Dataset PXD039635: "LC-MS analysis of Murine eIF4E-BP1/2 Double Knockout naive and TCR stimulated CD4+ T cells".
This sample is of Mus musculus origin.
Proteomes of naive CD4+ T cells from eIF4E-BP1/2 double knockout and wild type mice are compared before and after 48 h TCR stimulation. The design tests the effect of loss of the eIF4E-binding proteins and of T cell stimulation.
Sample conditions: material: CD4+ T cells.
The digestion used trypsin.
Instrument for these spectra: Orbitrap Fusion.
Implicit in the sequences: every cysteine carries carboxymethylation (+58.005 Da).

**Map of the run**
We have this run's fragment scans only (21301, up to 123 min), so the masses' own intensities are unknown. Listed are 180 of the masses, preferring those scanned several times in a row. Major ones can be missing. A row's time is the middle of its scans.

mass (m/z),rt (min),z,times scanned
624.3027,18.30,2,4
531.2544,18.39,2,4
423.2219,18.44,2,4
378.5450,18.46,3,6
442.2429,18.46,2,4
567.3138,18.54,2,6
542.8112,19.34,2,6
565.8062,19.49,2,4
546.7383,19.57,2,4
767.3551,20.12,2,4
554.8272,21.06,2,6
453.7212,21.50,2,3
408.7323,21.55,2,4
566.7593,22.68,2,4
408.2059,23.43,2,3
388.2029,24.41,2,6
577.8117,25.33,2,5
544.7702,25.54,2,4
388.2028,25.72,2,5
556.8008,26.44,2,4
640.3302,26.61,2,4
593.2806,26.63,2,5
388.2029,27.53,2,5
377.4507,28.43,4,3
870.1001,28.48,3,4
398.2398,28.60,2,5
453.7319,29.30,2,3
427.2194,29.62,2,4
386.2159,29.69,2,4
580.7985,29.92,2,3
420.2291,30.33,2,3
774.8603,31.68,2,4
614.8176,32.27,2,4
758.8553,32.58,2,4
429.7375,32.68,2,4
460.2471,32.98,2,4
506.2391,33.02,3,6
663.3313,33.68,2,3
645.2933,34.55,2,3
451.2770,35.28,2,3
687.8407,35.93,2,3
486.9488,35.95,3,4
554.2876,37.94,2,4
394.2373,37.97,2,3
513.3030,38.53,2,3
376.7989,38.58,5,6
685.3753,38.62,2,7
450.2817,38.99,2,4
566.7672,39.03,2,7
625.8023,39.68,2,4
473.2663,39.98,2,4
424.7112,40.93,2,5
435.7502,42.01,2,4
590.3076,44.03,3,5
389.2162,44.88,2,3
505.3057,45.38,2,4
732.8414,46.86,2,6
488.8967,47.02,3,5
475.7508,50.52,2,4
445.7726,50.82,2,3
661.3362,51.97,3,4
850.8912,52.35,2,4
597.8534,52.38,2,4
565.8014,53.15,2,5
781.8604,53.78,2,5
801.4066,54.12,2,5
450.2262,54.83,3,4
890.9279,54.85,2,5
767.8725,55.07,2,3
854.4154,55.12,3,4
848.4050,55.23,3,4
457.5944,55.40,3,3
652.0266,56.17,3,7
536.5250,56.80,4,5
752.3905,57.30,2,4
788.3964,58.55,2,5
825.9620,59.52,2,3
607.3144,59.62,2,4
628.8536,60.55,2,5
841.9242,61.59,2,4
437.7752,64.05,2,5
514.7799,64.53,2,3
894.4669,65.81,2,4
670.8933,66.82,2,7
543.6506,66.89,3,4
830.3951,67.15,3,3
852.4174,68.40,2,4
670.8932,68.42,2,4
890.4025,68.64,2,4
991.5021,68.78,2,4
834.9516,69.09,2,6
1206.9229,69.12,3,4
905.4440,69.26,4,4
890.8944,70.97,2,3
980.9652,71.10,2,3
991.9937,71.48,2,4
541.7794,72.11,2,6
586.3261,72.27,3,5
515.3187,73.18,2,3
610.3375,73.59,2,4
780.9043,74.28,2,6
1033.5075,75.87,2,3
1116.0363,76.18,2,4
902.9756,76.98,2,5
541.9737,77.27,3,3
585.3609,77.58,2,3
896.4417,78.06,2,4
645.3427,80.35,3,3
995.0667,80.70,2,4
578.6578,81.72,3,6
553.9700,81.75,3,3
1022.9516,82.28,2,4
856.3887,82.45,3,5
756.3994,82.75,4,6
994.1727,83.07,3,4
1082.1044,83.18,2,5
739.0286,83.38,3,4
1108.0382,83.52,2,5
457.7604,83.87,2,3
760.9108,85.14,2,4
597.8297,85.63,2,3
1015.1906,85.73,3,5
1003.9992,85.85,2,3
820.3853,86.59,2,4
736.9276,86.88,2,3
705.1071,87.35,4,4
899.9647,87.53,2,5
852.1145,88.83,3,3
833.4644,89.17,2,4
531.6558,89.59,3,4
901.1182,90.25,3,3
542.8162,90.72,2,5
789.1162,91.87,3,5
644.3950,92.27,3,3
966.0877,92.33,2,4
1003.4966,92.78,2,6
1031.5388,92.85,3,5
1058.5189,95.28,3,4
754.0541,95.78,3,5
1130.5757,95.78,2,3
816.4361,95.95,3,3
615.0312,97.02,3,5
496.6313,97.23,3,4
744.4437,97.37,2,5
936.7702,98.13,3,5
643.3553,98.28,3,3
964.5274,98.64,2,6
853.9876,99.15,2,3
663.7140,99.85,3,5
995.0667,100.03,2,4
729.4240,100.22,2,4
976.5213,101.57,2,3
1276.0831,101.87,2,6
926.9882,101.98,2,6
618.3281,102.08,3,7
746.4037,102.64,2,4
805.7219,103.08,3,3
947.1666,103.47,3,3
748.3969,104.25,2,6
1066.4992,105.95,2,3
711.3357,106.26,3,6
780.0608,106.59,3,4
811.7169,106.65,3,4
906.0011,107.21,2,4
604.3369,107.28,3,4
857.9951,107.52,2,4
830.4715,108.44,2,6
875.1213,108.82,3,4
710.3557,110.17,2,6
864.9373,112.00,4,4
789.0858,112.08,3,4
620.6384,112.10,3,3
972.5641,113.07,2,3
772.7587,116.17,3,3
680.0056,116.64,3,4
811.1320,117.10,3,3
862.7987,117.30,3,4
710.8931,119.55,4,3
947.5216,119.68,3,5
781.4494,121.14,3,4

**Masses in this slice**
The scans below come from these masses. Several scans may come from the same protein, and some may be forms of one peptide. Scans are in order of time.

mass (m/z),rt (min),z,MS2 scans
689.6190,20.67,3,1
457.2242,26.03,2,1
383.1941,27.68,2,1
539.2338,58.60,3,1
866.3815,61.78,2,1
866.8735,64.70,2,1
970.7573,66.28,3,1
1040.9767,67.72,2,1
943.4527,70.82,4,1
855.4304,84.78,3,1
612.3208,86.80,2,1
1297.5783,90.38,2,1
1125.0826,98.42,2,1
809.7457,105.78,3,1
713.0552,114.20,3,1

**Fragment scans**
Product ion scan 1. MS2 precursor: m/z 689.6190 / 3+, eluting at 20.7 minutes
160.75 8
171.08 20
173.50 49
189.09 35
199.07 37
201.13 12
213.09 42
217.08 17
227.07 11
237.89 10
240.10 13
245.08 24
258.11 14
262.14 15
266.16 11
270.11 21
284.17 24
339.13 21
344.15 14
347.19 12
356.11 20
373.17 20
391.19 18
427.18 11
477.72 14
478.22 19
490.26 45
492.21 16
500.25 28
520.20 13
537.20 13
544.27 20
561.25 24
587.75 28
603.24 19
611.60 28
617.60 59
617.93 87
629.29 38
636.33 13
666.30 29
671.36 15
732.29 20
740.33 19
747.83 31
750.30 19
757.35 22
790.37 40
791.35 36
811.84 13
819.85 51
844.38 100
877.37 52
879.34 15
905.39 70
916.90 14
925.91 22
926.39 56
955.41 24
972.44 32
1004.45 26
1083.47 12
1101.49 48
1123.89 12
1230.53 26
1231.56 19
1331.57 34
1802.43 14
Best match: ESPDGSYTEEQSQESEHK (prob. 99%)
Ion assignments: 189.09 (a2); 199.07 (b2-18); 213.09 (int PD); 217.08 (b2); 240.10 (int EQ-18); 258.11 (int EQ); 266.16 (y2-18); 270.11 (int PDG); 284.17 (y2); 477.72 (y8-18^2); 478.22 (y8-17^2); 500.25 (y4); 520.20 (int PDGSY); 617.60 (y16^3); 617.93 (y16^3 M+1); 629.29 (y5); 666.30 (y11^2); 740.33 (y6-17); 747.83 (y12^2); 757.35 (y6); 819.85 (y14^2); 844.38 (y7); 877.37 (y15^2); 955.41 (y8-17); 972.44 (y8); 1083.47 (y9-18); 1101.49 (y9); 1230.53 (y10); 1331.57 (y11)

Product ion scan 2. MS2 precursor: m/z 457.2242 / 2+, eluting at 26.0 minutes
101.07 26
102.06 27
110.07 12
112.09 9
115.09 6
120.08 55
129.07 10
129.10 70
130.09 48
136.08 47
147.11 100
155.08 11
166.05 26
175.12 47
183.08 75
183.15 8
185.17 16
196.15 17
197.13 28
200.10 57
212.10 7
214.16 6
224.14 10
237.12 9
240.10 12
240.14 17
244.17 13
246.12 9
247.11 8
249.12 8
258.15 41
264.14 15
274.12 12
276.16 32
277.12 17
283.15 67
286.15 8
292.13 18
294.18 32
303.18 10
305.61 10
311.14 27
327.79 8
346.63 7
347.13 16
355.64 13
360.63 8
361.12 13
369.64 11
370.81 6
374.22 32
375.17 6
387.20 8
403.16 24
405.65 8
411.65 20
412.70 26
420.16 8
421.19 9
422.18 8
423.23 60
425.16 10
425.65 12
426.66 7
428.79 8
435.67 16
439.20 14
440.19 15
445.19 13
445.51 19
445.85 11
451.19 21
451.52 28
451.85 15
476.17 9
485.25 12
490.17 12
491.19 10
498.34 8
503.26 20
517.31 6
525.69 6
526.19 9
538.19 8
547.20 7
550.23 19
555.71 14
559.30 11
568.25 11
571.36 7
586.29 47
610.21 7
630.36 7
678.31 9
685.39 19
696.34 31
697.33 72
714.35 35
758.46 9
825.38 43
Best match: AQQYFEK (prob. 99%)
Ion assignments: 101.07 (imm Q); 102.06 (imm E); 120.08 (imm F); 129.10 (y1-18); 130.09 (y1-17); 136.08 (imm Y); 147.11 (y1); 183.08 (b2-17); 200.10 (b2); 258.15 (y2-18); 276.16 (y2); 311.14 (b3-17); 412.70 (y6-18^2); 423.23 (y3); 439.20 (int QYF); 586.29 (y4); 696.34 (y5-18); 697.33 (y5-17); 714.35 (y5); 825.38 (y6-17)

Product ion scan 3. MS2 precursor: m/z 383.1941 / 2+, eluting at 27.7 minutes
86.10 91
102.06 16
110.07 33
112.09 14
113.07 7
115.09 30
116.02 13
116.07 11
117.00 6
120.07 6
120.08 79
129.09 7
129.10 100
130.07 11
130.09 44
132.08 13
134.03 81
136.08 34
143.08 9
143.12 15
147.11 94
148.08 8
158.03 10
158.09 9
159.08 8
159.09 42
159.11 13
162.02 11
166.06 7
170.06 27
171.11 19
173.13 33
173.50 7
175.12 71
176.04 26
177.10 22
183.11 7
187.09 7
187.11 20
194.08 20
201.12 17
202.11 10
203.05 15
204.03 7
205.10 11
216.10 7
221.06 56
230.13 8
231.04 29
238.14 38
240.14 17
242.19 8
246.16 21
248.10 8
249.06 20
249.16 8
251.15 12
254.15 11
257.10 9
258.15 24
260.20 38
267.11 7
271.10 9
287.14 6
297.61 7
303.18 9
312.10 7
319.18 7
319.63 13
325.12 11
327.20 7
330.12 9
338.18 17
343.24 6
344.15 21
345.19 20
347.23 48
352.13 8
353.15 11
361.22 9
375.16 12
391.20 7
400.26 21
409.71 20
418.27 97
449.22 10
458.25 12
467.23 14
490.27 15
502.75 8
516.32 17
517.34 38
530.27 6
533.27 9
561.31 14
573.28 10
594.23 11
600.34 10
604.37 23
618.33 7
Best match: CSVASIK (prob. 99%)
Ion assignments: 86.10 (imm L/I); 129.10 (y1-18); 130.09 (y1-17); 134.03 (a1); 147.11 (y1); 201.12 (y4-17^2); 221.06 (a2); 231.04 (b2-18); 240.14 (int SVA-18); 242.19 (y2-18); 249.06 (b2); 258.15 (int SVA); 260.20 (y2); 330.12 (b3-18); 347.23 (y3); 400.26 (y4-18); 418.27 (y4); 517.34 (y5); 604.37 (y6)

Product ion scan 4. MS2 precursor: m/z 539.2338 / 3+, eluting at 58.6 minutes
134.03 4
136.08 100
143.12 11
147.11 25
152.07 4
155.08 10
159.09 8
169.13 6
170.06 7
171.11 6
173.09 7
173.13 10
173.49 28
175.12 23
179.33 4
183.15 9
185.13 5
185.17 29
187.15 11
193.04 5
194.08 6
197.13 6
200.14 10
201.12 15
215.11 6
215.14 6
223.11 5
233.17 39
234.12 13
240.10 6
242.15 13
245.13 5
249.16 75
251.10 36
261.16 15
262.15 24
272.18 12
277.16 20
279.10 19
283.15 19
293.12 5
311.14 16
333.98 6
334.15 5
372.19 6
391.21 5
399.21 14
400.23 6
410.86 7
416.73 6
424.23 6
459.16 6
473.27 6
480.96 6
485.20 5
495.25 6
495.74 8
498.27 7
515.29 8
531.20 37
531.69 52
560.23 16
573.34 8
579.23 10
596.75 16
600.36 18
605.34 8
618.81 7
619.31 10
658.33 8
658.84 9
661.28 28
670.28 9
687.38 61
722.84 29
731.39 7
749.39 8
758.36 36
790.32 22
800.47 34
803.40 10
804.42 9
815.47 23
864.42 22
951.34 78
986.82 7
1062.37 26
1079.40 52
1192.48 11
Best match: LYFLQCETCHSR (prob. 99%)
Ion assignments: 136.08 (imm Y); 175.12 (y1); 233.17 (int FL-28); 242.15 (int LQ); 245.13 (y2-17); 249.16 (a2); 261.16 (int FL); 262.15 (y2); 277.16 (b2); 283.15 (int YF-28); 311.14 (int YF); 399.21 (y3); 424.23 (b3); 531.20 (y8-18^2); 531.69 (y8-17^2); 560.23 (y4); 596.75 (y9^2); 661.28 (y5); 670.28 (y10^2); 790.32 (y6); 951.34 (y7); 1062.37 (y8-17); 1079.40 (y8); 1192.48 (y9)

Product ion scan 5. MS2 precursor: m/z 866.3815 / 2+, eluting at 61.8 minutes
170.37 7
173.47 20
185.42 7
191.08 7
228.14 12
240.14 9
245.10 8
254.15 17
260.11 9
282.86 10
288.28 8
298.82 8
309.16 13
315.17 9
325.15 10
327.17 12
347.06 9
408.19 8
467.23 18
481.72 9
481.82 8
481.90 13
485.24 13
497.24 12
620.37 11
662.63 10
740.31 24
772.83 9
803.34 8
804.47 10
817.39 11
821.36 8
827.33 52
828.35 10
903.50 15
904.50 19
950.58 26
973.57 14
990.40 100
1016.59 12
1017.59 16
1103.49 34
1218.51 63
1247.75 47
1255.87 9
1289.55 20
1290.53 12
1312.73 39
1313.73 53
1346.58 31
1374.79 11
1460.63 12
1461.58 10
Best match: ASLNGADIYSGCCTLK (prob. 99%)
Ion assignments: 254.15 (b3-18); 315.17 (int SLN); 497.24 (b6-17); 740.31 (y6); 827.33 (y7); 990.40 (y8); 1103.49 (y9); 1218.51 (y10); 1289.55 (y11); 1346.58 (y12); 1460.63 (y13)

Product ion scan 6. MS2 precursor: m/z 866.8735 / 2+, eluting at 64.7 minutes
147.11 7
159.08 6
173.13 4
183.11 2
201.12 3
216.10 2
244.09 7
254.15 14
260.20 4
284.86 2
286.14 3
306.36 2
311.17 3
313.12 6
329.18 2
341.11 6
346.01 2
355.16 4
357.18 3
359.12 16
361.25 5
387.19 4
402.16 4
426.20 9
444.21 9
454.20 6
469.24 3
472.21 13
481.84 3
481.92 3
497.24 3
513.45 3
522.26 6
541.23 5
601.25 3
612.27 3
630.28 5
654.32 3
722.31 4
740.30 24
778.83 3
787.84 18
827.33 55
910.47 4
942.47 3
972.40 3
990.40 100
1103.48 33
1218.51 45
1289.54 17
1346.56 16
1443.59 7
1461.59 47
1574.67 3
Compared with scan 5, this peptide measures about 0.98 Da heavier. The peaks in common include that scan's y6, y7, y8, y9, y10, y11 and y12. Moved by the same mass: that scan's y13 to 1461.59.
Best match: ASLN[+0.9840]GADIYSGCCTLK (prob. 99%)
Ion assignments: 147.11 (y1); 159.08 (b2); 173.13 (int SL-28); 183.11 (int SL-18); 201.12 (int SL); 244.09 (int N[+0.9840]GA); 254.15 (b3-18); 260.20 (y2); 286.14 (int LN[+0.9840]G); 357.18 (int LN[+0.9840]GA); 359.12 (int N[+0.9840]GAD); 361.25 (y3); 387.19 (b4); 426.20 (b5-18); 444.21 (b5); 497.24 (b6-18); 522.26 (y4); 601.25 (y10-17^2); 612.27 (b7-18); 630.28 (b7); 740.30 (y6); 787.84 (y14^2); 827.33 (y7); 990.40 (y8); 1103.48 (y9); 1218.51 (y10); 1289.54 (y11); 1346.56 (y12); 1443.59 (y13-18); 1461.59 (y13); 1574.67 (y14)

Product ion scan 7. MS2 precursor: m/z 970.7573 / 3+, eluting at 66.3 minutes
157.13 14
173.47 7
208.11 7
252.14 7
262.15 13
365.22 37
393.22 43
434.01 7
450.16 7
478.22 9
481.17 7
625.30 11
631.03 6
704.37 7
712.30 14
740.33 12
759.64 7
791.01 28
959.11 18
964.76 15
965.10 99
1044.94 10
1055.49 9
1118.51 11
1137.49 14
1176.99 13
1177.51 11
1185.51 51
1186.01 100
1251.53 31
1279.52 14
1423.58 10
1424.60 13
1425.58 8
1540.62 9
Best match: QPAIMPGQSYGLEDGSCSYKDFSESR (prob. 90%)
Ion assignments: 208.11 (b2-18); 262.15 (y2); 393.22 (b4-17); 478.22 (y4); 625.30 (y5); 712.30 (y12^2); 740.33 (y6); 964.76 (prec-18^3); 965.10 (prec-17^3); 1055.49 (b10-18); 1118.51 (y9); 1176.99 (y21-17^2); 1185.51 (y21^2); 1186.01 (y21^2 M+1); 1251.53 (b23-18^2); 1279.52 (y10); 1423.58 (y12)

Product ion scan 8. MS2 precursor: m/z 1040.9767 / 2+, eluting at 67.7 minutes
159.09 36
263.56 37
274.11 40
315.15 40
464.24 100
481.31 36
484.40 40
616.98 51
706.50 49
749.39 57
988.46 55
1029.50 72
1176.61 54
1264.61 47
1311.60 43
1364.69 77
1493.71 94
Best match: SGEWQETSGEIQWVSTEK (prob. 90%)
Ion assignments: 159.09 (imm W); 274.11 (b3); 315.15 (int WQ); 464.24 (y4); 749.39 (y6); 988.46 (y17-18^2); 1176.61 (y10); 1364.69 (y12); 1493.71 (y13)

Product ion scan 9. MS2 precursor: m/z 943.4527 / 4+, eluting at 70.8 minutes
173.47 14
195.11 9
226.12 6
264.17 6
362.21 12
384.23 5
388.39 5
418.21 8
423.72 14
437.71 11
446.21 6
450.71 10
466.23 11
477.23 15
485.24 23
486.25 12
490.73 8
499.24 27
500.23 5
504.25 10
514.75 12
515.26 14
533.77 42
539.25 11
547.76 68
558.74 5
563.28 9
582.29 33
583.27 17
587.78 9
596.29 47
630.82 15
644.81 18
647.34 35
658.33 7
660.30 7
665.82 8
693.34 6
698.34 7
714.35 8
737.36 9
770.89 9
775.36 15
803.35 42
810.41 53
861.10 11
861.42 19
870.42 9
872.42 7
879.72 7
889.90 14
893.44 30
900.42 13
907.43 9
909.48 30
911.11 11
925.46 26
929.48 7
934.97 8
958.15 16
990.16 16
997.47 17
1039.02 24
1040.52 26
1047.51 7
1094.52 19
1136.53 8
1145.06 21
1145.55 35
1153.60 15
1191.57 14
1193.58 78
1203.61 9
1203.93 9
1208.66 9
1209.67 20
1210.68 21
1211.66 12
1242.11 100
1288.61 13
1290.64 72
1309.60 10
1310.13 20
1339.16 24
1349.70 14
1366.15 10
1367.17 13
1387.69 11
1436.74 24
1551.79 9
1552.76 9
Best match: YGPQYGHPPPPPPPPDYGPHADSPVLMVYGLDQSK (prob. 99%)
Ion assignments: 195.11 (int PP); 226.12 (int PQ); 362.21 (y3); 446.21 (b4); 450.71 (b8^2); 477.23 (y4); 490.73 (b9-17^2); 499.24 (b9^2); 504.25 (int PPPPD); 539.25 (b10-17^2); 547.76 (b10^2); 587.78 (b11-17^2); 596.29 (b11^2); 644.81 (b12^2); 647.34 (y6); 693.34 (b13^2); 803.35 (b7); 810.41 (y7); 900.42 (b8); 909.48 (y8); 911.11 (b26^3); 925.46 (y26^3); 990.16 (y28^3); 997.47 (b9); 1039.02 (y19^2); 1040.52 (y9); 1094.52 (b10); 1145.06 (y21^2); 1145.55 (y21^2 M+1); 1153.60 (y10); 1191.57 (b11); 1193.58 (y22^2); 1242.11 (y23^2); 1288.61 (b12); 1290.64 (y24^2); 1339.16 (y25^2); 1366.15 (b26^2); 1387.69 (y26^2); 1551.79 (y14)

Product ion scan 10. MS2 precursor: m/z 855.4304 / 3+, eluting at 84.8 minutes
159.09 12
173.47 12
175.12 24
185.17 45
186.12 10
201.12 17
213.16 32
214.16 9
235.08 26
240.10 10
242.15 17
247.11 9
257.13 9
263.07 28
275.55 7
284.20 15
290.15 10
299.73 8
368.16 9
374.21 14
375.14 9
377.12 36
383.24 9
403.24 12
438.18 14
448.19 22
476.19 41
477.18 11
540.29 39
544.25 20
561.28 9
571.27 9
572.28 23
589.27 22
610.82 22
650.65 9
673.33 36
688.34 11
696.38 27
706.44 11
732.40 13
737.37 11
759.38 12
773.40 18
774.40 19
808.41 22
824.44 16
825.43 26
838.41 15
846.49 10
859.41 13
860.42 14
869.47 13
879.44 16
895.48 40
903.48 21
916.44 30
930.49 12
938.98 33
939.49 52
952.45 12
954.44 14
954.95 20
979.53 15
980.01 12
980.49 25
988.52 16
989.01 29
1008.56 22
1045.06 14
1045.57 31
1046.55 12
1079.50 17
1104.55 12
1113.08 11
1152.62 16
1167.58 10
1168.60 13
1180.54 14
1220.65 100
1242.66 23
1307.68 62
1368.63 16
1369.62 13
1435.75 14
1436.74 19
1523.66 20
Best match: TCNVLVALEQQSPDIAQGVHLDR (prob. 99%)
Ion assignments: 175.12 (y1); 185.17 (int VL-28); 213.16 (int VL); 235.08 (a2); 257.13 (int QQ); 263.07 (b2); 284.20 (int LVA); 290.15 (y2); 375.14 (int CNV); 377.12 (b3); 403.24 (y3); 448.19 (a4); 476.19 (b4); 540.29 (y4); 561.28 (a5); 571.27 (b5-18); 589.27 (b5); 610.82 (y11^2); 688.34 (b6); 696.38 (y6); 759.38 (b7); 773.40 (y14-18^2); 824.44 (y7); 838.41 (y15-17^2); 895.48 (y8); 903.48 (y16^2); 930.49 (y17-17^2); 938.98 (y17^2); 939.49 (y17^2 M+1); 979.53 (y18-18^2); 980.01 (y18-17^2); 988.52 (y18^2); 1008.56 (y9); 1045.06 (y19^2); 1045.57 (y19^2 M+1); 1220.65 (y11); 1307.68 (y12); 1435.75 (y13); 1436.74 (y13 M+1)

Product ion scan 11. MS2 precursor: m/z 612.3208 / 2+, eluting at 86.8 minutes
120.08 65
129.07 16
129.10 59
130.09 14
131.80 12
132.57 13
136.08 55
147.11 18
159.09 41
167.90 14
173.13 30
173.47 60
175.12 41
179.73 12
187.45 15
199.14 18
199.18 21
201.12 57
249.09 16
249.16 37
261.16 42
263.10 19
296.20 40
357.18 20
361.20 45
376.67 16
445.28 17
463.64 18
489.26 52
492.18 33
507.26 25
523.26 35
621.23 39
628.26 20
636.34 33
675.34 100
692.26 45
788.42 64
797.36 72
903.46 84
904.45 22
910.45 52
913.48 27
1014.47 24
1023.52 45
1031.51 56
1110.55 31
Best match: LSLLCIDFNK (prob. 99%)
Ion assignments: 120.08 (imm F); 129.10 (y1-18); 130.09 (y1-17); 147.11 (y1); 173.13 (a2); 201.12 (b2); 261.16 (y2); 296.20 (b3-18); 523.26 (y4); 636.34 (y5); 797.36 (y6); 910.45 (y7); 1023.52 (y8); 1110.55 (y9)

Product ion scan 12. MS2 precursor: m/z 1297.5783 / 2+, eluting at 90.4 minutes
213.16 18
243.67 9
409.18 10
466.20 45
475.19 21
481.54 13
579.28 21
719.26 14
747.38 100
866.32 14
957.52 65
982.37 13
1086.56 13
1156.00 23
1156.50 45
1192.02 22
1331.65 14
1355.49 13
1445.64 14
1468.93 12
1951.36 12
Best match: VLAPDFDDEFDDEEPLPAIGTCK (prob. 90%)
Ion assignments: 213.16 (b2); 409.18 (y3); 466.20 (y4); 475.19 (int PDFD); 579.28 (y5); 719.26 (int PDFDDE); 747.38 (y7); 957.52 (y9); 1086.56 (y10); 1156.00 (y20^2); 1156.50 (y20^2 M+1); 1445.64 (y13)

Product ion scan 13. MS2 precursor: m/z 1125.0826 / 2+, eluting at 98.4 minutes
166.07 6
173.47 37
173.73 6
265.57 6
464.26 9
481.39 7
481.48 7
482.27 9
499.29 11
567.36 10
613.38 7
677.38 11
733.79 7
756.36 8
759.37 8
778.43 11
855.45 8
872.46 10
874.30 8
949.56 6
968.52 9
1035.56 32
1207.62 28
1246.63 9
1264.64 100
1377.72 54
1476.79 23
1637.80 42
Best match: LGITNLCVIGGDGSLTGANLFR (prob. 90%)
Ion assignments: 482.27 (b5-17); 499.29 (b5); 677.38 (y6); 756.36 (b7-17); 778.43 (y7); 855.45 (b8-17); 872.46 (b8); 968.52 (b9-17); 1035.56 (y10); 1207.62 (y12); 1246.63 (y13-18); 1264.64 (y13); 1377.72 (y14); 1476.79 (y15); 1637.80 (y16)

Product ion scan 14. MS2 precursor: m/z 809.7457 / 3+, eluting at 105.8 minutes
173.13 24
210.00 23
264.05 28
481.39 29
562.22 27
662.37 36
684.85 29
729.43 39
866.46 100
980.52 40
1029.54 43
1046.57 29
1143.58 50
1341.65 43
Best match: TVDIGVVTAEDALNYGFSGVMLR (prob. 60%); alternatively something unlisted (prob. 40%)
Ion assignments: 173.13 (a2); 662.37 (y6); 866.46 (y8); 1029.54 (y9); 1143.58 (y10)

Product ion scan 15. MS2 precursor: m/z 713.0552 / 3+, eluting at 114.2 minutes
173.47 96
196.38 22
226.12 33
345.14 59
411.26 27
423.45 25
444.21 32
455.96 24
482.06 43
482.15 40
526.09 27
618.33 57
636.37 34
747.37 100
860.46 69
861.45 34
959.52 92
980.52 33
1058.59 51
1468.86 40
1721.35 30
Best match: TDQVPQPTLVVVLEDIASGR (prob. 90%)
Ion assignments: 226.12 (int PQ); 345.14 (b3); 411.26 (int PTLV); 444.21 (b4); 618.33 (y6); 747.37 (y7); 860.46 (y8); 959.52 (y9); 980.52 (b9); 1058.59 (y10); 1468.86 (y14)

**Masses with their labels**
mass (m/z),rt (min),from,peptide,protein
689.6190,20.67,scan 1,ESPDGSYTEEQSQESEHK,Fnbp1
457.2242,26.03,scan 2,AQQYFEK,Fnbp1
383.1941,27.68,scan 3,CSVASIK,Eif2s2
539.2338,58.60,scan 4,LYFLQCETCHSR,Eif2s2
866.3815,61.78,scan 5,ASLNGADIYSGCCTLK,Hnrnpl
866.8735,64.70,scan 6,ASLN[+0.9840]GADIYSGCCTLK,Hnrnpl
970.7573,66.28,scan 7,QPAIMPGQSYGLEDGSCSYKDFSESR,Hnrnpl
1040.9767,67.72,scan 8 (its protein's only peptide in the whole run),SGEWQETSGEIQWVSTEK,Wapl (rests on one peptide)
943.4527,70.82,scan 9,YGPQYGHPPPPPPPPDYGPHADSPVLMVYGLDQSK,Hnrnpl
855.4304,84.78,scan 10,TCNVLVALEQQSPDIAQGVHLDR,Mat2a
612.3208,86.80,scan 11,LSLLCIDFNK,Thop1
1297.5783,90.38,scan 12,VLAPDFDDEFDDEEPLPAIGTCK,Fnbp1
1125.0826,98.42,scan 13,LGITNLCVIGGDGSLTGANLFR,Pfkp
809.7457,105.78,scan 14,TVDIGVVTAEDALNYGFSGVMLR (uncertain),"Ndufs2, if the peptide is right"
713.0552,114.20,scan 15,TDQVPQPTLVVVLEDIASGR,Prr14

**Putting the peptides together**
- Scans 1, 2 and 12: 3 peptides of Formin-binding protein 1 (Fnbp1, Q80TY0). These scans cover residues 151-157 and 515-555 of its 616 residues.
- Scans 3 and 4: 2 peptides of Eukaryotic translation initiation factor 2 subunit 2 (Eif2s2, Q99L45). These scans cover residues 295-313 of its 331 residues.
- Scans 5, 6, 7 and 9: 3 peptides of Heterogeneous nuclear ribonucleoprotein L (Hnrnpl, Q8R081). These scans cover residues 246-261, 356-390 and 453-478 of its 586 residues.